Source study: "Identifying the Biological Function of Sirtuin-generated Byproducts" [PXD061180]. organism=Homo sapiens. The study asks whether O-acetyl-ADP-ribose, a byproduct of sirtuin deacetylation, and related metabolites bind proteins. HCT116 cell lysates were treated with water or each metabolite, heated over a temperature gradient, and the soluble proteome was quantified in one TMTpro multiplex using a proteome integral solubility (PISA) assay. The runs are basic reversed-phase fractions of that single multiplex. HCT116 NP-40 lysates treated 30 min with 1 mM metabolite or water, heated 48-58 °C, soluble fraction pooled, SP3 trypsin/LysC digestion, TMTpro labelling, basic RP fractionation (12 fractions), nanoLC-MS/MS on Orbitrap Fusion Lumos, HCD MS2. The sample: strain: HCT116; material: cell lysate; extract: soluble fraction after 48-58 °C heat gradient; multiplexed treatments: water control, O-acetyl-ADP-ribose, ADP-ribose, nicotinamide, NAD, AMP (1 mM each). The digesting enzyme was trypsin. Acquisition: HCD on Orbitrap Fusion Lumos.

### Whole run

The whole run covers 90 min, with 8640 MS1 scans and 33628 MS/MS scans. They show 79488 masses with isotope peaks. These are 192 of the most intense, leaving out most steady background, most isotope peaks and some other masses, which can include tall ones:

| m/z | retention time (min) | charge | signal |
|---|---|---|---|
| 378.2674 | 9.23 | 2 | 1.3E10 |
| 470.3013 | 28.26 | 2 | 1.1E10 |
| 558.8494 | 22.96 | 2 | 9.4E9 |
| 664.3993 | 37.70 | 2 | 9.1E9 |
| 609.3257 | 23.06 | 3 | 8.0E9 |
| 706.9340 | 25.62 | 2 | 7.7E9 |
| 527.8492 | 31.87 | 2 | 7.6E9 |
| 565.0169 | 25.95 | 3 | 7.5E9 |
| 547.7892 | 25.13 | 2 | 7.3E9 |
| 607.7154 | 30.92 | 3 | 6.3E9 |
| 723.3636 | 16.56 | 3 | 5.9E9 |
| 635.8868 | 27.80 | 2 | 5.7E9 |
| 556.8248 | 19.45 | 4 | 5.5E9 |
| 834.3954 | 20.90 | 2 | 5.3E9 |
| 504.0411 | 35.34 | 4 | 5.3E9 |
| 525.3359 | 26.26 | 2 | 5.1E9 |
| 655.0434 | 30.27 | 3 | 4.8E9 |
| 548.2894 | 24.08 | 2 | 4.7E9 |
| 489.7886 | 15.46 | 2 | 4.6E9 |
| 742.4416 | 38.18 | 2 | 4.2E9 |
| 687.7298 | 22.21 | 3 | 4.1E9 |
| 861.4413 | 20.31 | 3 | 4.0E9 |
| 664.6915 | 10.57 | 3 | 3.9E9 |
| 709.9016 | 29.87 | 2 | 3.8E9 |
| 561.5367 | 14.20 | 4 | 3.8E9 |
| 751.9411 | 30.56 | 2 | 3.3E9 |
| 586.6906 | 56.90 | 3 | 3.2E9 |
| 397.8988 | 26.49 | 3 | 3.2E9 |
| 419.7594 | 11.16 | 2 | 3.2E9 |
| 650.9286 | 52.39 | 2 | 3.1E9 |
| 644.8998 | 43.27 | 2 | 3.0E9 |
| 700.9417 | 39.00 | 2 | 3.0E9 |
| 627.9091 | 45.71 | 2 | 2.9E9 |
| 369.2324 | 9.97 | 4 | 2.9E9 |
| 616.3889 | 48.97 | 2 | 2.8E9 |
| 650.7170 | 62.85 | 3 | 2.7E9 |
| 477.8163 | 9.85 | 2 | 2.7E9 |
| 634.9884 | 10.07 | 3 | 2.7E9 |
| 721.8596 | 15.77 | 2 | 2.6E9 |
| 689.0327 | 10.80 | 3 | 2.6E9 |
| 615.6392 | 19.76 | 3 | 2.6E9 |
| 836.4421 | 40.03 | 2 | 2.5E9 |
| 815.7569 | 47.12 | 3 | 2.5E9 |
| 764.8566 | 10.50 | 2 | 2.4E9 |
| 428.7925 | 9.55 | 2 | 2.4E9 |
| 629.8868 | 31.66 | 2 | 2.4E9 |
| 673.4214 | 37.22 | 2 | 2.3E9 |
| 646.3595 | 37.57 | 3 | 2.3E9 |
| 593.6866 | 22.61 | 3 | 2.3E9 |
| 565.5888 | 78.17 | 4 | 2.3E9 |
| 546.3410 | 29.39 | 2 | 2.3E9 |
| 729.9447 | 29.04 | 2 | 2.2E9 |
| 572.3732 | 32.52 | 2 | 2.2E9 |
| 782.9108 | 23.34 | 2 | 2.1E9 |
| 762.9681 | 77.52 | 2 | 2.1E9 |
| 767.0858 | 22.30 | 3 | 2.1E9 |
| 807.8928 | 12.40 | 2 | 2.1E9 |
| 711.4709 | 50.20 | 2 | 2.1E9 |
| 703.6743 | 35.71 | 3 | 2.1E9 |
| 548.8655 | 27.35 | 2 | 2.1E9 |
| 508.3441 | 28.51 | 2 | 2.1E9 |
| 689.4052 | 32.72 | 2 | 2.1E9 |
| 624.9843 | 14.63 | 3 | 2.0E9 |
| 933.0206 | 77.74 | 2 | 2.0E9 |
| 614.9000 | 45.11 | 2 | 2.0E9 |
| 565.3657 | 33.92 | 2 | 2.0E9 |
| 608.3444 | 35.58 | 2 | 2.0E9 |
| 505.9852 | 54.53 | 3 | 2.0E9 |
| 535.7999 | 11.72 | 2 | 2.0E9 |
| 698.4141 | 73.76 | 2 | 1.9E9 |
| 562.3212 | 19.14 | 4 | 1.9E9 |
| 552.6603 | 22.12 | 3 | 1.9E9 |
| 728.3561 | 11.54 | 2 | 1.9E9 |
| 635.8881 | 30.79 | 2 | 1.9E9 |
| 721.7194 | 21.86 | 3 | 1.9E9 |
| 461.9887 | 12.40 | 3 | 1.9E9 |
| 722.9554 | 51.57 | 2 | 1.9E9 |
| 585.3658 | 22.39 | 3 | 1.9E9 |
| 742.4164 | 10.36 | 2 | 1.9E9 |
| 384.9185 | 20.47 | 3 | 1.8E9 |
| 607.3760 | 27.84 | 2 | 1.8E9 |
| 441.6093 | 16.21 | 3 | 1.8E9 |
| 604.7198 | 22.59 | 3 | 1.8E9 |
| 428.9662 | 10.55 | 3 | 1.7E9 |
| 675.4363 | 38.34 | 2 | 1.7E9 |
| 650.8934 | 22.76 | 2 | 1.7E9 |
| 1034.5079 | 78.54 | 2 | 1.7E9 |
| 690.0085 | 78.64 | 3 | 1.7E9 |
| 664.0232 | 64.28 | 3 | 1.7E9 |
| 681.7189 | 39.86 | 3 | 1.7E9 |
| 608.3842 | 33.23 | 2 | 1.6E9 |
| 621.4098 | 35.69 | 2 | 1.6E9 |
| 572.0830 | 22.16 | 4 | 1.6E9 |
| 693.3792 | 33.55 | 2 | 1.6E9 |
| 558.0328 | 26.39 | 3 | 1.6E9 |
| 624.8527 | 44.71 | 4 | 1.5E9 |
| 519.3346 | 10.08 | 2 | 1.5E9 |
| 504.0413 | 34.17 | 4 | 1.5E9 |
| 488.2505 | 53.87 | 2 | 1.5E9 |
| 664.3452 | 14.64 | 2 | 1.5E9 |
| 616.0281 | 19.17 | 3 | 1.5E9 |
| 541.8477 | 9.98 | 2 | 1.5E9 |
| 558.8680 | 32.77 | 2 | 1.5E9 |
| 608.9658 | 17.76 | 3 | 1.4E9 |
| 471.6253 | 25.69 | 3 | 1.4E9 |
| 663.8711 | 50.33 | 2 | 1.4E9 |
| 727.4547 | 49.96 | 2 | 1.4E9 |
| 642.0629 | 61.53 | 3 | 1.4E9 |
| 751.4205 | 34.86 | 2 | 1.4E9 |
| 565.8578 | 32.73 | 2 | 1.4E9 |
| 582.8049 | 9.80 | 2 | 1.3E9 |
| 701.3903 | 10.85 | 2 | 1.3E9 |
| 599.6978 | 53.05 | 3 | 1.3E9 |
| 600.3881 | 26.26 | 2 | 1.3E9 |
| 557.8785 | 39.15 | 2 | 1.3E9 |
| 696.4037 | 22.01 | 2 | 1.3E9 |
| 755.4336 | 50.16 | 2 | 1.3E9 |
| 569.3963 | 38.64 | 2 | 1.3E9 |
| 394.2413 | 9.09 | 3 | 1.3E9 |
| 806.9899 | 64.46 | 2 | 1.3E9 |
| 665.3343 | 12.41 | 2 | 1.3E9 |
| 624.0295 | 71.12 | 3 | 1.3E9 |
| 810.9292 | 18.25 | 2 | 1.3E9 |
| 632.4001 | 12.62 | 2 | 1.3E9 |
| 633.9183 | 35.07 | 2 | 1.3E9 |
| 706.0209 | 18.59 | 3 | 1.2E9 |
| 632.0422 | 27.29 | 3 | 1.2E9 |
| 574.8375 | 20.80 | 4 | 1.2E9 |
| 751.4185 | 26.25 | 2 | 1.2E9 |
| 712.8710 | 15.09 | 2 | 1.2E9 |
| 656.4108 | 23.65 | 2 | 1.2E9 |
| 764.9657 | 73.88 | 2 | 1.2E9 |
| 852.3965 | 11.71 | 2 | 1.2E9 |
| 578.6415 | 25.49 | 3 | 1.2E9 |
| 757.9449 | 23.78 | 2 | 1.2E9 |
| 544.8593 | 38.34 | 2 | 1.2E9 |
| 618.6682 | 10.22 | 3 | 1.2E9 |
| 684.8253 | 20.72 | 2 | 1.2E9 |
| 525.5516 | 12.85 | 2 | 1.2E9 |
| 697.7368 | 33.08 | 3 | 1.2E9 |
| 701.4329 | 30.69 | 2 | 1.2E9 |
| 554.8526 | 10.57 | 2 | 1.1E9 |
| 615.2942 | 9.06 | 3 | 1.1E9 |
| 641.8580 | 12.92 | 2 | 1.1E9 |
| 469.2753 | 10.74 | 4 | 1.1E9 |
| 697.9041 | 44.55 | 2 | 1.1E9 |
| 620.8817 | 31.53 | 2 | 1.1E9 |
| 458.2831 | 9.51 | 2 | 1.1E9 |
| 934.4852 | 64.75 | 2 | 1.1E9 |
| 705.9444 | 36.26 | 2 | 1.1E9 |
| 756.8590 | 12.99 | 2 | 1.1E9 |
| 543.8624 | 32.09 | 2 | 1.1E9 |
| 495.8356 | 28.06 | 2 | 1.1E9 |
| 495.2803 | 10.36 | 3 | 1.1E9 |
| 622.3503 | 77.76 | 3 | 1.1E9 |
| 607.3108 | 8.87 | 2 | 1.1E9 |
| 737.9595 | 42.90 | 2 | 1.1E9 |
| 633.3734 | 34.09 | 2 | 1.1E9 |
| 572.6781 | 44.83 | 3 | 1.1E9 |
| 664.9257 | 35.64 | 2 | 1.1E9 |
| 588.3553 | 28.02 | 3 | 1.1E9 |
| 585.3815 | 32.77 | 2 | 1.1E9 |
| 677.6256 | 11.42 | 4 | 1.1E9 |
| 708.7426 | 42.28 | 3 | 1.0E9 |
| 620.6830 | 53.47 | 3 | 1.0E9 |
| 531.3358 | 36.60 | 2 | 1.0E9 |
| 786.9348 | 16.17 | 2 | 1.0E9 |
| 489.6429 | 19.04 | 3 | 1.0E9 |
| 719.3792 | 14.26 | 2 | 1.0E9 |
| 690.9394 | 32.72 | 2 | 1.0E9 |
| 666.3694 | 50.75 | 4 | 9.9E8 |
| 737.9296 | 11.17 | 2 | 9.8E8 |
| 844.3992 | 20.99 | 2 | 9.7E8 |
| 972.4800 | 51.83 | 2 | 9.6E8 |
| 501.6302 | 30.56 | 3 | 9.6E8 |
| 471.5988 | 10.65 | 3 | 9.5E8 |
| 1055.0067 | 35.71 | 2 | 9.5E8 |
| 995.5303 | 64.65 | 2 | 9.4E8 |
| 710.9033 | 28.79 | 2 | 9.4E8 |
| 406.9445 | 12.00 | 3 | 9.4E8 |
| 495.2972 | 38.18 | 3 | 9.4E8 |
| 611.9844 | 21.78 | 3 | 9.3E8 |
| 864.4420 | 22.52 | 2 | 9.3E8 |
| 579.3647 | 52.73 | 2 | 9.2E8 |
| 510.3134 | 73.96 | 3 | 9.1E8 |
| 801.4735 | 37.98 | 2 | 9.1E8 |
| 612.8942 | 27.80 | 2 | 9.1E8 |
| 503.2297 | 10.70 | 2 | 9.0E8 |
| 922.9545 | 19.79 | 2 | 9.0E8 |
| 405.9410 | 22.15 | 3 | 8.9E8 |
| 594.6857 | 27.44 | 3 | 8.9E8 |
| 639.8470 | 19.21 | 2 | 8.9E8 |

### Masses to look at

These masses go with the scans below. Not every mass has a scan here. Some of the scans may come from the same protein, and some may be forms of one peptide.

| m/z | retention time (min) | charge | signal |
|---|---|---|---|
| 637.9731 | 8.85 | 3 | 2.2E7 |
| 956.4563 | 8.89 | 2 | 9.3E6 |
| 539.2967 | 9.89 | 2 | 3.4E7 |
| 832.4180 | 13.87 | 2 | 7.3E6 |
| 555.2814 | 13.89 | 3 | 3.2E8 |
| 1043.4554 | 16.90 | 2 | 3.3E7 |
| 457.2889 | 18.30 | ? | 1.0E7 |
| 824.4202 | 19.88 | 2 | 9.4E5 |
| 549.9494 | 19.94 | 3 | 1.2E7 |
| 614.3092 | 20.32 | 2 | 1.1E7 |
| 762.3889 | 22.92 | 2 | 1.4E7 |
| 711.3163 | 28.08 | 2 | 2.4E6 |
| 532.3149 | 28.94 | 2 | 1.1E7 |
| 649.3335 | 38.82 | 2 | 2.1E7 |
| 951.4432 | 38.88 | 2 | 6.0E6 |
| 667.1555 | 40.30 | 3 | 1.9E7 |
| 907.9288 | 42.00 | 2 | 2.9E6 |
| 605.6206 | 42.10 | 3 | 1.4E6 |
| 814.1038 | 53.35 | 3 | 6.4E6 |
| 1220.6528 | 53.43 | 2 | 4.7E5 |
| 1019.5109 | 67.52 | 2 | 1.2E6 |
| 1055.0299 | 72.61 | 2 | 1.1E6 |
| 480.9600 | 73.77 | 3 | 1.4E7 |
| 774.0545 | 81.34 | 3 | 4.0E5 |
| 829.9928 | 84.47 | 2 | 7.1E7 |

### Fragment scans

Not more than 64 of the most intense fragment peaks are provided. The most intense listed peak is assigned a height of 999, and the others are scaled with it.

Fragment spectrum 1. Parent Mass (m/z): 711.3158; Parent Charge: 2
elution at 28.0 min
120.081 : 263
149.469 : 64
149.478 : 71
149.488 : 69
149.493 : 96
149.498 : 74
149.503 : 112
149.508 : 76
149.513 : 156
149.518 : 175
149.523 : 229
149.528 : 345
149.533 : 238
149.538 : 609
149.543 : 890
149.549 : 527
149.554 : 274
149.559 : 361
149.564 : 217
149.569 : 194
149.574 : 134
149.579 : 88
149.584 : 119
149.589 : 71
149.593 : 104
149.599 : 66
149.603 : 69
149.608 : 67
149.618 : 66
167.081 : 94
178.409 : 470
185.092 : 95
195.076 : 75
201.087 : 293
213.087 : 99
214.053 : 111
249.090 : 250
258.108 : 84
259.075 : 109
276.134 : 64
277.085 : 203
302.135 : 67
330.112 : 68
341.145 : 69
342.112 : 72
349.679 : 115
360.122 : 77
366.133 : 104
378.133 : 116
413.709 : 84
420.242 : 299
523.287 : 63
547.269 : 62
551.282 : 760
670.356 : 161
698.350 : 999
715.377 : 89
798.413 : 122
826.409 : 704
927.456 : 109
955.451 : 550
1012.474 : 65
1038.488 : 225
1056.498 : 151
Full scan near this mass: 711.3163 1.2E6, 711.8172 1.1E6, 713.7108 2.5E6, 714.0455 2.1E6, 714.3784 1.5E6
Fragment annotation: 698.350 -> b3, 551.282 -> b2, 826.409 -> b4, 955.451 -> b5, 420.242 -> b1, 201.087 -> y2-H2O, 120.081 -> imm F, 1038.488 -> b6-H2O, 670.356 -> a3, 1056.498 -> b6, 798.413 -> a4, 378.133 -> internal ETM(+15.99), 927.456 -> a5, 366.133 -> y3, 360.122 -> internal ETM(+15.99)-H2O, 302.135 -> y3-CH4SO, 523.287 -> a2
Likeliest peptide: (+304.21)-DMFQETM(+15.99)EA (secure)
Source protein: Myosin-9 (MYH9, P35579)

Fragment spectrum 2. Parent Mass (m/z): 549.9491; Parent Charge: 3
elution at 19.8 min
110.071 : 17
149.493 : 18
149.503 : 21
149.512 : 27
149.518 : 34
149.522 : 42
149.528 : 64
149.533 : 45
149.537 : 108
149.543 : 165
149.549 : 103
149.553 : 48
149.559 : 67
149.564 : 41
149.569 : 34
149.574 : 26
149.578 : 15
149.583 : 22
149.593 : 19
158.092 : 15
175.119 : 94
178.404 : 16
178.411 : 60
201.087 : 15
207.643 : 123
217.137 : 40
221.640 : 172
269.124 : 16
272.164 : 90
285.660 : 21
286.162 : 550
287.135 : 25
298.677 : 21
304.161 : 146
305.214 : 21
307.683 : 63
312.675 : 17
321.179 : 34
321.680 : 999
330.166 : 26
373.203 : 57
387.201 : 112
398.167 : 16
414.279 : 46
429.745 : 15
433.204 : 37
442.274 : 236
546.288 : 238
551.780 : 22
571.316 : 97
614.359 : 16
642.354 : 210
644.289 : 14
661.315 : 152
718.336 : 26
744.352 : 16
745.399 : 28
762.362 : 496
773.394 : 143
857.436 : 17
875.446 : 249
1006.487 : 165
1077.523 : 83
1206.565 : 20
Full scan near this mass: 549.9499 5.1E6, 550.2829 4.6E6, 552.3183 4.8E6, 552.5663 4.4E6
Fragment annotation: 321.680 -> b3²⁺, 286.162 -> b2²⁺, 762.362 -> y6, 875.446 -> y7, 546.288 -> y4, 442.274 -> b1, 642.354 -> b3, 221.640 -> b1²⁺, 1006.487 -> y8, 661.315 -> y5, 304.161 -> y2, 773.394 -> b4, 387.201 -> b4²⁺, 571.316 -> b2, 175.119 -> y1, 1077.523 -> y9, 414.279 -> a1, 433.204 -> y3, 745.399 -> a4, 330.166 -> internal ITD, 287.135 -> y2-NH3, 551.780 -> b7²⁺, 305.214 -> cleaved tag, 1206.565 -> y10, 312.675 -> b3-H2O²⁺, 857.436 -> y7-H2O, 110.071 -> imm H, 614.359 -> a3, 744.352 -> y6-H2O, 201.087 -> internal EA, 158.092 -> y1-NH3, 644.289 -> y5-NH3
Likeliest peptide: (+304.21)-HEAMITDLEER (secure)
Source protein: Myosin-9 (MYH9, P35579)

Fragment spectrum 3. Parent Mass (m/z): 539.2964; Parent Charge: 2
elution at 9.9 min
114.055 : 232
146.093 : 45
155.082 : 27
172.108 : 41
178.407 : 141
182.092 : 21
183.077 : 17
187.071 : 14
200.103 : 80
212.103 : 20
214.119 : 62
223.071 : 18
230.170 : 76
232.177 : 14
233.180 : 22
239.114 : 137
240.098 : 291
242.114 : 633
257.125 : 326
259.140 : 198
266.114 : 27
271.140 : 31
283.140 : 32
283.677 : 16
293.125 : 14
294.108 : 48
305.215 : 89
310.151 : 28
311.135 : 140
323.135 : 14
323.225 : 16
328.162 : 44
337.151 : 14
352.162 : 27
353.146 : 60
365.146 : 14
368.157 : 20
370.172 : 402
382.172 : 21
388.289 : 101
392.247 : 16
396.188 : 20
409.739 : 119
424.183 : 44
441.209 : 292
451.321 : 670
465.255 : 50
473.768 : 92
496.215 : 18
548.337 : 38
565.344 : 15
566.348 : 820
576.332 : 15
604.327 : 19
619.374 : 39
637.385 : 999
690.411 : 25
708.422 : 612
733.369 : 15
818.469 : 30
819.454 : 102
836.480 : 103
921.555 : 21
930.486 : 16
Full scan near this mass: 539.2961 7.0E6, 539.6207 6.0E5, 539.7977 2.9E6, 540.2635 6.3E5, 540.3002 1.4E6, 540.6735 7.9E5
Fragment annotation: 637.385 -> y3, 566.348 -> y2, 451.321 -> y1, 242.114 -> b2, 708.422 -> y4, 370.172 -> b3, 257.125 -> internal QQ, 441.209 -> b4, 114.055 -> b1, 409.739 -> y5-H2O²⁺, 836.480 -> y5, 819.454 -> y5-NH3, 473.768 -> y6-H2O²⁺, 305.215 -> cleaved tag, 200.103 -> internal QA, 214.119 -> a2, 353.146 -> b3-NH3, 424.183 -> b4-NH3, 328.162 -> internal QQA, 172.108 -> internal QA-CO, 619.374 -> y3-H2O, 548.337 -> y2-H2O, 271.140 -> internal QAA, 818.469 -> y5-H2O, 352.162 -> b3-H2O, 690.411 -> y4-H2O, 187.071 -> internal AD
Likeliest peptide: (+42.01)-AQQAADK(+304.21) (secure)
Source protein: Myosin-9 (MYH9, P35579)

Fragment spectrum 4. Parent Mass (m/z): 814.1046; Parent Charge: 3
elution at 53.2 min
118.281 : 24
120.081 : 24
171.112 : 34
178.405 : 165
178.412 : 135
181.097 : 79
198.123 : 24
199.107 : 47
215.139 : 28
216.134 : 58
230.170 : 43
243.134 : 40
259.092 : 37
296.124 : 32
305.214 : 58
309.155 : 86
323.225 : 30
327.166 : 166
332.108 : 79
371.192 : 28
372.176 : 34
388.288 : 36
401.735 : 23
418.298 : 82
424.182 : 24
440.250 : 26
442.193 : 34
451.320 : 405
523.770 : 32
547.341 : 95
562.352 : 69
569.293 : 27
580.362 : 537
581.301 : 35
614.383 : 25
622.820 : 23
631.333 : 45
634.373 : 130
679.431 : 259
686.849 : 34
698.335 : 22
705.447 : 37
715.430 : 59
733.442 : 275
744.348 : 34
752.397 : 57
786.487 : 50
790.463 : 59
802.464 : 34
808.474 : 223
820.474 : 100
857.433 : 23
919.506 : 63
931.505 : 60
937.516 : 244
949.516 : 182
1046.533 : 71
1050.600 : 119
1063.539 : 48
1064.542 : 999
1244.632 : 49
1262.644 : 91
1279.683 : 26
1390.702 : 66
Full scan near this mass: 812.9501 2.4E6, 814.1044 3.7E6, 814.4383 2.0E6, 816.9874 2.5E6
Fragment annotation: 1064.542 -> b7, 580.362 -> y2, 451.320 -> y1, 733.442 -> b4, 679.431 -> y3, 937.516 -> y5, 808.474 -> y4, 949.516 -> b6, 327.166 -> internal PTQ, 634.373 -> b3, 1050.600 -> y6, 820.474 -> b5, 547.341 -> b2, 1262.644 -> b9, 309.155 -> internal PTQ-H2O, 418.298 -> b1, 332.108 -> internal SED, 181.097 -> internal PT-H2O, 1046.533 -> b7-H2O, 562.352 -> y2-H2O, 1390.702 -> b10, 919.506 -> y5-H2O, 931.505 -> b6-H2O, 715.430 -> b4-H2O, 790.463 -> y4-H2O, 305.214 -> cleaved tag, 1244.632 -> b9-H2O, 199.107 -> internal PT, 243.134 -> internal LE, 705.447 -> a4, 259.092 -> internal EE, 171.112 -> internal PT-CO, 802.464 -> b5-H2O, 372.176 -> internal LEE, 442.193 -> internal DPTQ, 371.192 -> internal QLE, 215.139 -> internal LE-CO, 569.293 -> internal PTQLE, 440.250 -> internal PTQL, 698.335 -> internal PTQLEE
Likeliest peptide: (+304.21)-LESVSEDPTQLEEVEK(+304.21) (secure)
Source protein: N-terminal kinase-like protein (SCYL1, Q96KG9)

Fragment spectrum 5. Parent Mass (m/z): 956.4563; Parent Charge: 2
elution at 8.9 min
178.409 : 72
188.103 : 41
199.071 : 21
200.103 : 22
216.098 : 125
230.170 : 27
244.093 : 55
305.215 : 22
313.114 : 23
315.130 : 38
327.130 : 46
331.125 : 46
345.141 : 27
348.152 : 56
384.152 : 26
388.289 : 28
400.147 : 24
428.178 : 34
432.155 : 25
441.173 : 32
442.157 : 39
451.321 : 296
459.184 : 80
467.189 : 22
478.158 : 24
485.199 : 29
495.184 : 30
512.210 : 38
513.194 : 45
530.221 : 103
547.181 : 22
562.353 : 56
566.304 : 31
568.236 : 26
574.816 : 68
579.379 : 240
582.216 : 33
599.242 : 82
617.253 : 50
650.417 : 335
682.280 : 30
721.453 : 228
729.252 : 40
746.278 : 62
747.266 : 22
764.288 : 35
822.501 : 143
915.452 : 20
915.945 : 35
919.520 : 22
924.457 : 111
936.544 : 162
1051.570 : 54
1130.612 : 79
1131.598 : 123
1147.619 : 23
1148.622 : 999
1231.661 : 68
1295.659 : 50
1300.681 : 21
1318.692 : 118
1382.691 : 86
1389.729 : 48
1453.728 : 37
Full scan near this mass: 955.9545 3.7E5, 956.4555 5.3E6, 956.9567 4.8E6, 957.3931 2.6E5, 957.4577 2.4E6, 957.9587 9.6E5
Fragment annotation: 1148.622 -> y8, 650.417 -> y3, 451.321 -> y1, 579.379 -> y2, 721.453 -> y4, 936.544 -> y6, 822.501 -> y5, 216.098 -> b2, 1131.598 -> y8-NH3, 1318.692 -> y10-CH4SO, 924.457 -> precursor-CH4SO²⁺, 530.221 -> b5, 1382.691 -> y10, 599.242 -> b6-H2O, 459.184 -> b4, 1130.612 -> y8-H2O, 574.816 -> y8²⁺, 1231.661 -> y9-CH4SO, 746.278 -> b7-H2O, 562.353 -> y2-NH3, 244.093 -> internal DQ, 1051.570 -> y7, 1295.659 -> y9, 617.253 -> b6, 1389.729 -> y11-CH4SO, 331.125 -> b3, 327.130 -> internal PDN, 513.194 -> b5-NH3, 188.103 -> a2, 442.157 -> b4-NH3, 315.130 -> internal DQA, 512.210 -> b5-H2O, 1453.728 -> y11, 764.288 -> b7, 428.178 -> internal PDNT, 441.173 -> b4-H2O, 566.304 -> y8-NH3²⁺, 345.141 -> internal TDQ, 313.114 -> b3-H2O, 200.103 -> internal QA, 919.520 -> y6-NH3, 305.215 -> cleaved tag, 747.266 -> b7-NH3, 199.071 -> b2-NH3
Likeliest peptide: NTDQASM(+15.99)PDNTAAQK(+304.21) (secure)
Source protein: Myosin-9 (MYH9, P35579) (or a close relative)

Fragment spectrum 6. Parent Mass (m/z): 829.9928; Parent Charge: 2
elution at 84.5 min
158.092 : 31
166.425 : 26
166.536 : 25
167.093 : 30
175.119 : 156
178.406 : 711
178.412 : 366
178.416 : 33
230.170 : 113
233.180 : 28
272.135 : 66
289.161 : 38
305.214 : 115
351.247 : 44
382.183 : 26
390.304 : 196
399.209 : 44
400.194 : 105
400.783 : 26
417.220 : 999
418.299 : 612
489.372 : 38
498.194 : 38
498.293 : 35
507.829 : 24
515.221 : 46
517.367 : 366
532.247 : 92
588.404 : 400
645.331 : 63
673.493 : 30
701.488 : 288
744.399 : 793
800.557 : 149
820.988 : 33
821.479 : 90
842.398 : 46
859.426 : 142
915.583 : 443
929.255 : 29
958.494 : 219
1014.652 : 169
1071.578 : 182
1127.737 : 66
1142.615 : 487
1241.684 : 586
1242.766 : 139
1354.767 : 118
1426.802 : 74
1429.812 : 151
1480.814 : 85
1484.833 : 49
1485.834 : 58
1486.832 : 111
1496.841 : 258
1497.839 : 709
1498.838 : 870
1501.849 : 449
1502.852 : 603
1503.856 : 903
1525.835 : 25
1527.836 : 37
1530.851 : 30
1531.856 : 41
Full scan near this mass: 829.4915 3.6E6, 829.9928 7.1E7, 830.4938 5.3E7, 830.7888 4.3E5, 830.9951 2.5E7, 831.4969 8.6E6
Fragment annotation: 417.220 -> y3, 744.399 -> y6, 418.299 -> b1, 1241.684 -> y11, 1142.615 -> y10, 915.583 -> b6, 588.404 -> b3, 517.367 -> b2, 701.488 -> b4, 958.494 -> y8, 390.304 -> a1, 1071.578 -> y9, 1014.652 -> b7, 175.119 -> y1, 800.557 -> b5, 859.426 -> y7, 1242.766 -> b9, 305.214 -> cleaved tag, 400.194 -> y3-NH3, 532.247 -> y4, 821.479 -> precursor-NH3²⁺, 272.135 -> y2-NH3, 1127.737 -> b8, 645.331 -> y5, 842.398 -> y7-NH3, 515.221 -> y4-NH3, 399.209 -> y3-H2O, 489.372 -> a2, 289.161 -> y2, 820.988 -> precursor-H2O²⁺, 158.092 -> y1-NH3, 673.493 -> a4
Likeliest peptide: (+304.21)-LVAIVDVIDQNR (secure)
Source protein: Large ribosomal subunit protein eL14 (RPL14, P50914)

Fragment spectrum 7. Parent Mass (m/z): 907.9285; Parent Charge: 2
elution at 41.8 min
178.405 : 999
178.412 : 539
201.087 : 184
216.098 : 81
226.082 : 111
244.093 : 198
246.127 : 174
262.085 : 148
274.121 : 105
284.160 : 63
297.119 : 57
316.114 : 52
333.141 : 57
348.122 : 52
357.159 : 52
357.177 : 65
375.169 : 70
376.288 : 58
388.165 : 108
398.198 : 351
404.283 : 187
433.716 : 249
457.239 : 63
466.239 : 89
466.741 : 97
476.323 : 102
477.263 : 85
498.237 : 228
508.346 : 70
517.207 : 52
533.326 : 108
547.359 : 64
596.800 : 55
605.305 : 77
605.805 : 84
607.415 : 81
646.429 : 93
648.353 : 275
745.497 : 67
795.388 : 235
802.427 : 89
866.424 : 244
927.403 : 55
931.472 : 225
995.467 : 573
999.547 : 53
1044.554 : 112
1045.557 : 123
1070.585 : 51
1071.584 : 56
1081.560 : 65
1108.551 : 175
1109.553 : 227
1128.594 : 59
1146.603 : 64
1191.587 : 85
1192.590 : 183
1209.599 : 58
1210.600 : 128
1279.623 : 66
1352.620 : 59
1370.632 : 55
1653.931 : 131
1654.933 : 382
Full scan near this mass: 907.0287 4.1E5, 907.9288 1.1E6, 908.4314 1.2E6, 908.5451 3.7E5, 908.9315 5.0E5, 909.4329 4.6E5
Fragment annotation: 995.467 -> b6, 648.353 -> b3, 866.424 -> b5, 795.388 -> b4, 1109.553 -> b7 M+1, 931.472 -> b6-CH4SO, 404.283 -> b1, 201.087 -> y2-H2O, 1108.551 -> b7, 1045.557 -> b7-CH4SO M+1, 1044.554 -> b7-CH4SO, 533.326 -> b2, 388.165 -> internal C(+57.02)LN, 802.427 -> b5-CH4SO, 1191.587 -> b8-H2O, 375.169 -> internal LTC(+57.02), 357.177 -> internal LNE, 376.288 -> a1, 1209.599 -> b8, 333.141 -> y3, 348.122 -> internal M(+15.99)AE, 517.207 -> internal C(+57.02)LNE, 316.114 -> y3-NH3, 357.159 -> internal LTC(+57.02)-H2O
Likeliest peptide: (+304.21)-VEDM(+15.99)AELTC(+57.02)LNEA (secure)
Source protein: Myosin-9 (MYH9, P35579) (or a close relative)

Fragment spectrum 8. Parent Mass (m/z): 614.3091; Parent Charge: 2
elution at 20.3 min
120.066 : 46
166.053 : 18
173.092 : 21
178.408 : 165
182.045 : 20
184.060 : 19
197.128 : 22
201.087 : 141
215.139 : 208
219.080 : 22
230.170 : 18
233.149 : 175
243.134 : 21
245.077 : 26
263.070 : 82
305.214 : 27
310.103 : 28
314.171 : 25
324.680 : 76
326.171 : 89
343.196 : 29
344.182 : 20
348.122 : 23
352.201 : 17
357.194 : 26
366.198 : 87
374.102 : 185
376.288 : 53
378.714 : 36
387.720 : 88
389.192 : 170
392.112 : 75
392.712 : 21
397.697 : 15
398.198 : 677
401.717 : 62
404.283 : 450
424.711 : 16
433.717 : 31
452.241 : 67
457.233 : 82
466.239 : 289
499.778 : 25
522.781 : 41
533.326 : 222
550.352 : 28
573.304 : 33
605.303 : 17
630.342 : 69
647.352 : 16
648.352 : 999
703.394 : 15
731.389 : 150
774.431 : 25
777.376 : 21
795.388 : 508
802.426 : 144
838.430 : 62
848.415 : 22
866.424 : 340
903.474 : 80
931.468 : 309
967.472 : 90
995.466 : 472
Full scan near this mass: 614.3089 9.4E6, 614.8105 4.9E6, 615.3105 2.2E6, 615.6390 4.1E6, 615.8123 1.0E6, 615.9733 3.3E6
Compared with scan 7, this peptide measures about 587.24 Da lighter. Recurring here: scan 7's b1, b2, b3, b4, b5 and b6.
Fragment annotation: 648.352 -> b3, 795.388 -> b4, 995.466 -> b6, 404.283 -> b1, 866.424 -> b5, 931.468 -> b6-CH4SO, 533.326 -> b2, 215.139 -> y2-H2O, 374.102 -> internal EDM(+15.99)-H2O, 233.149 -> y2, 731.389 -> b4-CH4SO, 802.426 -> b5-CH4SO, 201.087 -> internal AE, 967.472 -> a6, 263.070 -> internal DM(+15.99), 392.112 -> internal EDM(+15.99), 630.342 -> b3-H2O, 838.430 -> a5, 376.288 -> a1, 120.066 -> y1, 305.214 -> cleaved tag, 245.077 -> internal ED, 314.171 -> internal AEL, 348.122 -> internal M(+15.99)AE, 219.080 -> internal M(+15.99)A, 848.415 -> b5-H2O, 243.134 -> internal EL, 173.092 -> internal AE-CO, 777.376 -> b4-H2O, 344.182 -> y3-H2O, 605.303 -> precursor-H2O²⁺
Likeliest peptide: (+304.21)-VEDM(+15.99)AELT (secure)
Source protein: Myosin-9 (MYH9, P35579) (or a close relative)

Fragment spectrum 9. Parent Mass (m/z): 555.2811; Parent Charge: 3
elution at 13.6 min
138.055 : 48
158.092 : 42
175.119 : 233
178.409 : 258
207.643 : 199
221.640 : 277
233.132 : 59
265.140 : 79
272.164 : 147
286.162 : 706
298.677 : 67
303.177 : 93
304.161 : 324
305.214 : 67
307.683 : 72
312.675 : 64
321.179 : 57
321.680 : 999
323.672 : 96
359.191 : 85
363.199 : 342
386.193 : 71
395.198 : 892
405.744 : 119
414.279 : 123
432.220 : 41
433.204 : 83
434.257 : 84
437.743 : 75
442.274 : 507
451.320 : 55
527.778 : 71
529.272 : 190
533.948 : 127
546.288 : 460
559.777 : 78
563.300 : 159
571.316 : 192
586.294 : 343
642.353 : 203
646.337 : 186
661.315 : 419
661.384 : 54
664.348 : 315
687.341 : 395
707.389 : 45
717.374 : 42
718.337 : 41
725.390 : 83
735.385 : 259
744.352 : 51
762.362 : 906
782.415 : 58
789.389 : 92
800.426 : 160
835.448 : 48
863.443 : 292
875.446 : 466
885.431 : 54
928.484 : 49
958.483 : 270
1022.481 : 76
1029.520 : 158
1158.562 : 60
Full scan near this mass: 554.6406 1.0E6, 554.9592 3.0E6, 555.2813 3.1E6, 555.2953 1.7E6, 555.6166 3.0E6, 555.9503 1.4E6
Compared with scan 2, this peptide measures about 16.00 Da heavier. The peaks in common include that scan's b3²⁺, y1, y2, y3, y4, y5, y6 and y7. Shifted by that mass, divided by the ion's charge: that scan's b4 to 789.389, b4²⁺ to 395.198, b7²⁺ to 559.777, y8 to 1022.481.
Fragment annotation: 321.680 -> b3²⁺, 762.362 -> y6, 395.198 -> b4²⁺, 286.162 -> b2²⁺, 442.274 -> b1, 875.446 -> y7, 546.288 -> y4, 661.315 -> y5, 304.161 -> y2, 221.640 -> b1²⁺, 958.483 -> y8-CH4SO, 175.119 -> y1, 642.353 -> b3, 571.316 -> b2, 1029.520 -> y9-CH4SO, 533.948 -> precursor-CH4SO³⁺, 414.279 -> a1, 789.389 -> b4, 725.390 -> b4-CH4SO, 433.204 -> y3, 559.777 -> b7²⁺, 1022.481 -> y8, 386.193 -> b4-H2O²⁺, 305.214 -> cleaved tag, 312.675 -> b3-H2O²⁺, 1158.562 -> y10-CH4SO, 744.352 -> y6-H2O, 158.092 -> y1-NH3
Likeliest peptide: (+304.21)-HEAM(+15.99)ITDLEER (secure)
Source protein: Myosin-9 (MYH9, P35579)
Another precursor seems to contribute: (+304.21)-EETAQLTGPEAGR, 3+, precursor 554.96. Ions: 303.177 -> y3, 432.220 -> y4, 529.272 -> y5, 563.300 -> b2, 586.294 -> y6, 664.348 -> b3, 687.341 -> y7, 735.385 -> b4, 800.426 -> y8, 863.443 -> b5, 928.484 -> y9

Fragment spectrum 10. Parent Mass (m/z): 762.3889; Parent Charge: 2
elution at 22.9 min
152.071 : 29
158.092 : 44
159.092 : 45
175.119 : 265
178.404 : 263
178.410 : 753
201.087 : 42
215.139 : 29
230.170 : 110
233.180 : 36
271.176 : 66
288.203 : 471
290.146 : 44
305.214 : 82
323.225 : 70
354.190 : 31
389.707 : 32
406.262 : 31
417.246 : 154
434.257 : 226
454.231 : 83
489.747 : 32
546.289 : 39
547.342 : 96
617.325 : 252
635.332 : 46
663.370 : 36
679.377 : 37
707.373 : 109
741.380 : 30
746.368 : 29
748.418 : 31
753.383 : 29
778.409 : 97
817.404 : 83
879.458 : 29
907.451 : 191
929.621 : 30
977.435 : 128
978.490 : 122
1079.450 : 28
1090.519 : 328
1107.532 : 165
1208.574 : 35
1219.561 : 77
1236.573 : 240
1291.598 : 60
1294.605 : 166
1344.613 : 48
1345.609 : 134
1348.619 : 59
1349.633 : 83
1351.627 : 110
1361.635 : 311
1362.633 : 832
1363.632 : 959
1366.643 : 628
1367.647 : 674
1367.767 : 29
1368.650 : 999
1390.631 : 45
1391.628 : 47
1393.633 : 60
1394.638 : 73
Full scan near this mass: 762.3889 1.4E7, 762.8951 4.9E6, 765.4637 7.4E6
Fragment annotation: 288.203 -> y2, 1090.519 -> y9, 175.119 -> y1, 617.325 -> y5, 1236.573 -> b8, 434.257 -> b1, 907.451 -> b5, 1107.532 -> b7, 417.246 -> y3, 977.435 -> y8, 978.490 -> b6, 707.373 -> b3, 778.409 -> b4, 547.342 -> b2, 817.404 -> y7, 305.214 -> cleaved tag, 271.176 -> y2-NH3, 158.092 -> y1-NH3, 546.289 -> y4, 679.377 -> a3, 1208.574 -> a8, 406.262 -> a1, 746.368 -> y6, 753.383 -> precursor-H2O²⁺, 879.458 -> a5
Likeliest peptide: (+304.21)-ELC(+57.02)AEAEELR (secure)
Source protein: Myosin-9 (MYH9, P35579)

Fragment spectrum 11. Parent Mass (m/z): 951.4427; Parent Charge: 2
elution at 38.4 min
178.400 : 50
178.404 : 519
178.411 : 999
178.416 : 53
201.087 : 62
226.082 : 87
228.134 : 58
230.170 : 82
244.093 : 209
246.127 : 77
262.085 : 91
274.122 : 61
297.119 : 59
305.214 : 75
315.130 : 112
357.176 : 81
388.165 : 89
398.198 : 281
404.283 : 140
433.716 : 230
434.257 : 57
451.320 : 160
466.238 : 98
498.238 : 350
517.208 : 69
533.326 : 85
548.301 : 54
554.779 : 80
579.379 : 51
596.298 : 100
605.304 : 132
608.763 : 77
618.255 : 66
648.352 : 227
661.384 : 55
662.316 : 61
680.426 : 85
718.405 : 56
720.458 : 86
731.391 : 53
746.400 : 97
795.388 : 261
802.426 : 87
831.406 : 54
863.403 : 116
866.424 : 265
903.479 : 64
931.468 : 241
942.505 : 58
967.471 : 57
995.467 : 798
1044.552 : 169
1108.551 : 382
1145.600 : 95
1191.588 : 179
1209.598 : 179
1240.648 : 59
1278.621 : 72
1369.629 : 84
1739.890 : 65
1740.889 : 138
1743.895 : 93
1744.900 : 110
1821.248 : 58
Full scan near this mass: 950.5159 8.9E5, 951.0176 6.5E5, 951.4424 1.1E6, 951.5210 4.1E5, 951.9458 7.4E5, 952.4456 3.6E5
Compared with scan 7, the neutral mass is about 87.03 Da heavier. The peaks in common include that scan's b1, b2, b3, b4, b5, b6, b7 and b8.
Fragment annotation: 995.467 -> b6, 1108.551 -> b7, 866.424 -> b5, 795.388 -> b4, 931.468 -> b6-CH4SO, 648.352 -> b3, 1191.588 -> b8-H2O, 1209.598 -> b8, 1044.552 -> b7-CH4SO, 404.283 -> b1, 315.130 -> internal NEA, 1145.600 -> b8-CH4SO, 388.165 -> internal C(+57.02)LN, 802.426 -> b5-CH4SO, 533.326 -> b2, 1369.629 -> b9, 357.176 -> internal LNE, 305.214 -> cleaved tag, 517.208 -> internal C(+57.02)LNE, 297.119 -> internal NEA-H2O, 967.471 -> a6, 731.391 -> b4-CH4SO
Likeliest peptide: (+304.21)-VEDM(+15.99)AELTC(+57.02)LNEAS (secure)
Source protein: Myosin-9 (MYH9, P35579) (or a close relative)

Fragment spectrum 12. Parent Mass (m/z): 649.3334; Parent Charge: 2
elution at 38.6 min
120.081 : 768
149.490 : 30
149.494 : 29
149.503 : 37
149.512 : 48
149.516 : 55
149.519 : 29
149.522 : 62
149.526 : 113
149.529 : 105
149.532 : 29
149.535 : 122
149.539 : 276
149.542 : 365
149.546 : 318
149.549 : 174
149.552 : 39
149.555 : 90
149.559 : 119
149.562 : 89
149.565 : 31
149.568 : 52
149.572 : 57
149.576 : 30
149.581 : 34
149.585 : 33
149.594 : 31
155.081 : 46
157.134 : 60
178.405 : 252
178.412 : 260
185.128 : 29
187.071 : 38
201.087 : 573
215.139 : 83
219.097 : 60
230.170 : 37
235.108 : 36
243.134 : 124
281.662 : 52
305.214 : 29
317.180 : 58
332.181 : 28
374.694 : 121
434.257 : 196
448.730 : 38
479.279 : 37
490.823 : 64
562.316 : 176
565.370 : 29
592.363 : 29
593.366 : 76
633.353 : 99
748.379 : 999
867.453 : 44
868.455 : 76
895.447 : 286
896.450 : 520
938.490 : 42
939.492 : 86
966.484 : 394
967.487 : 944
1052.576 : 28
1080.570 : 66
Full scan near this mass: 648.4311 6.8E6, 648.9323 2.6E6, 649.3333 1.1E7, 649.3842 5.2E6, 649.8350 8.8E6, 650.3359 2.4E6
Fragment annotation: 748.379 -> b4, 120.081 -> imm F, 201.087 -> y2-H2O, 966.484 -> b6, 895.447 -> b5, 434.257 -> b1, 562.316 -> b2, 633.353 -> b3, 219.097 -> y2, 867.453 -> a5, 938.490 -> a6, 305.214 -> cleaved tag, 332.181 -> y3
Likeliest peptide: (+304.21)-EQADFAIEA (favoured); (+304.21)-EQADFALEA (outside chance)
Mass alone cannot separate the I and L versions.
Source protein: Myosin-9 (MYH9, P35579) (or a close relative)

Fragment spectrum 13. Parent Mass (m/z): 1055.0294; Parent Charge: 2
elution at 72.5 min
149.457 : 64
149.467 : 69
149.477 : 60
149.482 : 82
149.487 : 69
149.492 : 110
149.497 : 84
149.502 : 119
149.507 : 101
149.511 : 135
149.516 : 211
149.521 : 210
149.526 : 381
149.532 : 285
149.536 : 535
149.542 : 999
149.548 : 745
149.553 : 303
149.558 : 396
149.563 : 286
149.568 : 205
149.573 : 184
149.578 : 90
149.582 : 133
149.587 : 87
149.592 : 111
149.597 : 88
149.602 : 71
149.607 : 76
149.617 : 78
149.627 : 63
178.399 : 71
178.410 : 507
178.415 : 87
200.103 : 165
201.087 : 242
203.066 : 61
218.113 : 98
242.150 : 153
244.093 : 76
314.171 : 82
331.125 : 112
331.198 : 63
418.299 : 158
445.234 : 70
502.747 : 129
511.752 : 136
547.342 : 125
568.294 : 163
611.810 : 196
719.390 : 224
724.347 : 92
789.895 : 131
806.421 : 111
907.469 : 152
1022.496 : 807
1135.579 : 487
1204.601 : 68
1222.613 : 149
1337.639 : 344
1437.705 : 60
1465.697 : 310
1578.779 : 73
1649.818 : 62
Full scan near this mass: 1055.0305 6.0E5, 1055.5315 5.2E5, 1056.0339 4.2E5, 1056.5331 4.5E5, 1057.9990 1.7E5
Fragment annotation: 1022.496 -> b7, 1135.579 -> b8, 1337.639 -> b10, 1465.697 -> b11, 201.087 -> y2-NH3, 719.390 -> b4, 200.103 -> y2-H2O, 418.299 -> b1, 907.469 -> b6, 1222.613 -> b9, 547.342 -> b2, 331.125 -> internal SDQ, 806.421 -> b5, 218.113 -> y2, 314.171 -> y3-NH3, 1578.779 -> b12, 1204.601 -> b9-H2O, 331.198 -> y3, 1649.818 -> b13, 1437.705 -> a11
Likeliest peptide: (+304.21)-LEGDSTDLSDQIAELQA (secure)
Source protein: Myosin-9 (MYH9, P35579)

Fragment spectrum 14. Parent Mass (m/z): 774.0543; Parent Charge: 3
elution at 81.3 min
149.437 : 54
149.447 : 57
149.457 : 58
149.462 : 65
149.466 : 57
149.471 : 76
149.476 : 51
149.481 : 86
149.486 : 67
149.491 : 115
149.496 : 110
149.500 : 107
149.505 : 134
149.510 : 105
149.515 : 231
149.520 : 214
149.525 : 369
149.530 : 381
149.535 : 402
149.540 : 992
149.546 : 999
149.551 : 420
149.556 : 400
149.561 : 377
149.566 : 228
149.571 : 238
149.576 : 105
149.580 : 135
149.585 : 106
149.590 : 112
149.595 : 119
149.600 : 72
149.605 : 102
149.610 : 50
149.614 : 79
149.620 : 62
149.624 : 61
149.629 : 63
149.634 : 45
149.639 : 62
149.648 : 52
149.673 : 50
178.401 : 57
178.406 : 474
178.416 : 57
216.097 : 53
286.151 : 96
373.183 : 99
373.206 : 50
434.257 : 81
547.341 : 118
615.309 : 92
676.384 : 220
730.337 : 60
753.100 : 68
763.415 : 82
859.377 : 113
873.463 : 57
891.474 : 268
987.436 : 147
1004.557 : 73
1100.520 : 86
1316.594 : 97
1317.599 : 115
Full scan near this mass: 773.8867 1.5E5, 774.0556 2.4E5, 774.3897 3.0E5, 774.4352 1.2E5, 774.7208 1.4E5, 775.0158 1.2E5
Fragment annotation: 891.474 -> b5, 676.384 -> b3, 987.436 -> y8, 547.341 -> b2, 1317.599 -> y11 M+1, 859.377 -> y7, 373.183 -> y3, 1316.594 -> y11, 286.151 -> y2, 615.309 -> y5, 1100.520 -> y9, 763.415 -> b4, 434.257 -> b1, 1004.557 -> b6, 730.337 -> y6, 873.463 -> b5-H2O
Likeliest peptide: (+304.21)-ELESQISELQEDLESE(-18.01)R (uncertain); (+304.21)-ELESQISELQEDLES(-18.01)ER (outside chance)
Same sequence; the site is what is uncertain.
Source protein: Myosin-9 (MYH9, P35579)

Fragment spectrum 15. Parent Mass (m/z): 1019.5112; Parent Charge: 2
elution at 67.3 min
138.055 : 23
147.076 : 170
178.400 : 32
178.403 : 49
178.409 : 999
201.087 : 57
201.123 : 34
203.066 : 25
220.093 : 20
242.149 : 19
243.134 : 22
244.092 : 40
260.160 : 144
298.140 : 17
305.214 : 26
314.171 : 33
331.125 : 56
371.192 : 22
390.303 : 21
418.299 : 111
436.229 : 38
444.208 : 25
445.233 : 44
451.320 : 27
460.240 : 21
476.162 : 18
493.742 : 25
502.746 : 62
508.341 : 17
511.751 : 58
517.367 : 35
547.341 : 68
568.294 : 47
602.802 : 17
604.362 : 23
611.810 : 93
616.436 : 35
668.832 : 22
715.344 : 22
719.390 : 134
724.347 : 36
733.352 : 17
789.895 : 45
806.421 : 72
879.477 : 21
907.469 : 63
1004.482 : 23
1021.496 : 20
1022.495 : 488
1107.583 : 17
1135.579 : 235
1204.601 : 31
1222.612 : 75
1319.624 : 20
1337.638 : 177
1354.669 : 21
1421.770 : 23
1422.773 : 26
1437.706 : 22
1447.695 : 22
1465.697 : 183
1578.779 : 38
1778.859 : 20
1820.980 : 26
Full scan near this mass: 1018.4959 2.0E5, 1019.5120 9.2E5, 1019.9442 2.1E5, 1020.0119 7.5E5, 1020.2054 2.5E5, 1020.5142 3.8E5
Relative to scan 13, this peptide measures about 71.04 Da lighter. The peaks in common include that scan's b5, b6, b7, b8, b9, b10, b11 and b12. Shifted by that mass: scan 13's y2 to 147.076 (y1 here), y3 to 260.160 (y2 here).
Fragment annotation: 1022.495 -> b7, 1135.579 -> b8, 1465.697 -> b11, 1337.638 -> b10, 147.076 -> y1, 260.160 -> y2, 719.390 -> b4, 418.299 -> b1, 1222.612 -> b9, 806.421 -> b5, 547.341 -> b2, 907.469 -> b6, 201.087 -> internal AE, 331.125 -> internal SDQ, 244.092 -> internal DQ, 1578.779 -> b12, 201.123 -> internal LS, 314.171 -> internal IAE, 1204.601 -> b9-H2O, 305.214 -> cleaved tag, 203.066 -> internal DS, 444.208 -> internal LSDQ, 604.362 -> b3, 1004.482 -> b7-H2O, 1437.706 -> a11, 1447.695 -> b11-H2O, 371.192 -> y3-H2O, 243.134 -> y2-NH3, 390.303 -> a1, 460.240 -> y4, 879.477 -> a6, 1319.624 -> y12, 1778.859 -> b14, 242.149 -> y2-H2O, 1107.583 -> a8
Likeliest peptide: (+304.21)-LEGDSTDLSDQIAELQ (secure)
Source protein: Myosin-9 (MYH9, P35579)

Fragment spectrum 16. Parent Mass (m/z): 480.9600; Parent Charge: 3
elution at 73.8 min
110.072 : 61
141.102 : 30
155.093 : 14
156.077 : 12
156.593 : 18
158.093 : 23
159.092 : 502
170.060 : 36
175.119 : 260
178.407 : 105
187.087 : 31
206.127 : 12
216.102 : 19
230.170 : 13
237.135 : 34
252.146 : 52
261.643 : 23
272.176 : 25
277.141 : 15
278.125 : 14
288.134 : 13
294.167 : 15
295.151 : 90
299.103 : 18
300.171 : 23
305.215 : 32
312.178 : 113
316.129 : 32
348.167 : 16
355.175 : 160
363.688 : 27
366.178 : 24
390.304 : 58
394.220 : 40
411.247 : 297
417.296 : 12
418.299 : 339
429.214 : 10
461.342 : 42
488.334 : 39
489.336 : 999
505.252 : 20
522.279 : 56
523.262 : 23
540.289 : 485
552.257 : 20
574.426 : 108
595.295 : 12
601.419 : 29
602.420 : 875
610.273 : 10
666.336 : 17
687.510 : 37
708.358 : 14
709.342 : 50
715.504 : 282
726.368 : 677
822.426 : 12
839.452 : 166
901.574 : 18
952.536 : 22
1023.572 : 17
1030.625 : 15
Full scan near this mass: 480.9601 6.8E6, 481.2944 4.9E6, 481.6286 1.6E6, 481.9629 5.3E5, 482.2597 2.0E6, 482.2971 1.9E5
Fragment annotation: 489.336 -> b2, 602.420 -> b3, 726.368 -> y5, 159.092 -> imm W, 540.289 -> y4, 418.299 -> b1, 411.247 -> y3, 715.504 -> b4, 175.119 -> y1, 839.452 -> y6, 355.175 -> y5-NH3²⁺, 312.178 -> y2, 574.426 -> a3, 295.151 -> y2-NH3, 110.072 -> imm H, 390.304 -> a1, 522.279 -> y4-H2O, 709.342 -> y5-NH3, 461.342 -> a2, 394.220 -> y3-NH3, 687.510 -> a4, 237.135 -> internal VH, 305.215 -> cleaved tag, 316.129 -> internal WE, 363.688 -> y5²⁺, 272.176 -> internal LW-CO, 366.178 -> internal EVH, 300.171 -> internal LW, 523.262 -> y4-NH3, 261.643 -> y4-H2O²⁺, 158.093 -> y1-NH3, 952.536 -> y7, 552.257 -> internal WEVH, 156.593 -> y2²⁺, 1023.572 -> y8, 348.167 -> internal EVH-H2O, 294.167 -> y2-H2O, 1030.625 -> b6, 708.358 -> y5-H2O, 288.134 -> internal WE-CO, 822.426 -> y6-NH3, 206.127 -> y3²⁺, 429.214 -> internal LWE
Likeliest peptide: (+304.21)-LALLWEVHR (secure)
Source protein: Prostaglandin F2 receptor negative regulator (PTGFRN, Q9P2B2)

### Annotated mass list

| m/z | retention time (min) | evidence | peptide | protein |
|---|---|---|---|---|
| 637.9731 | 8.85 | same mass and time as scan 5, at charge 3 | NTDQASM(+15.99)PDNTAAQK(+304.21) | MYH9 (or a close relative) |
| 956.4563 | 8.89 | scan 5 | NTDQASM(+15.99)PDNTAAQK(+304.21) | MYH9 (or a close relative) |
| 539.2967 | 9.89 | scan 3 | (+42.01)-AQQAADK(+304.21) | MYH9 |
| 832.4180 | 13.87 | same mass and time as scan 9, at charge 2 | (+304.21)-HEAM(+15.99)ITDLEER | MYH9 |
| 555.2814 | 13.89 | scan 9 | (+304.21)-HEAM(+15.99)ITDLEER | MYH9 |
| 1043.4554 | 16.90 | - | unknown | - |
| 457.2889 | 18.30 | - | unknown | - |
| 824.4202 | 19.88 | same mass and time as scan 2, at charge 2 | (+304.21)-HEAMITDLEER | MYH9 |
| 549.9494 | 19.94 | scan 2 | (+304.21)-HEAMITDLEER | MYH9 |
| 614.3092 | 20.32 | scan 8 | (+304.21)-VEDM(+15.99)AELT | MYH9 (or a close relative) |
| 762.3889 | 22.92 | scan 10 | (+304.21)-ELC(+57.02)AEAEELR | MYH9 |
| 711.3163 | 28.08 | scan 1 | (+304.21)-DMFQETM(+15.99)EA | MYH9 |
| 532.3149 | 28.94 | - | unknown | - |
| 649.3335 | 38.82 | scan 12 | (+304.21)-EQADFAIEA (I or L uncertain) | MYH9 (or a close relative) |
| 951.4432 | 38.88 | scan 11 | (+304.21)-VEDM(+15.99)AELTC(+57.02)LNEAS | MYH9 (or a close relative) |
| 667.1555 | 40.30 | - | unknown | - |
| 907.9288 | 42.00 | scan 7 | (+304.21)-VEDM(+15.99)AELTC(+57.02)LNEA | MYH9 (or a close relative) |
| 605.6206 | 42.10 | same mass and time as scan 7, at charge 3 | (+304.21)-VEDM(+15.99)AELTC(+57.02)LNEA | MYH9 (or a close relative) |
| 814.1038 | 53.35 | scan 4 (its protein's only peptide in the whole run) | (+304.21)-LESVSEDPTQLEEVEK(+304.21) | SCYL1 (rests on one peptide) |
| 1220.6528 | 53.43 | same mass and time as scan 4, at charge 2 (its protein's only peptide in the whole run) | (+304.21)-LESVSEDPTQLEEVEK(+304.21) | SCYL1 (rests on one peptide) |
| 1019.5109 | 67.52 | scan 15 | (+304.21)-LEGDSTDLSDQIAELQ | MYH9 |
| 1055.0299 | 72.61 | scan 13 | (+304.21)-LEGDSTDLSDQIAELQA | MYH9 |
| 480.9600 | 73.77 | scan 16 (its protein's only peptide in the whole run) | (+304.21)-LALLWEVHR | PTGFRN (rests on one peptide) |
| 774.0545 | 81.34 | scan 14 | (+304.21)-ELESQISELQEDLESE(-18.01)R (site uncertain) | MYH9 |
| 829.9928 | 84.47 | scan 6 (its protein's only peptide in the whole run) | (+304.21)-LVAIVDVIDQNR | RPL14 (rests on one peptide) |

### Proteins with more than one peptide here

- Scans 1, 2, 3, 5, 7, 8, 9, 10, 11, 12, 13, 14 and 15: 12 peptides of Myosin-9 (MYH9, P35579). These scans cover residues 2-8, 83-96, 317-325, 359-373, 408-416, 894-903, 1025-1035, 1053-1069 and 1108-1124 of its 1960 residues. 5 of the peptides could also come from a close relative.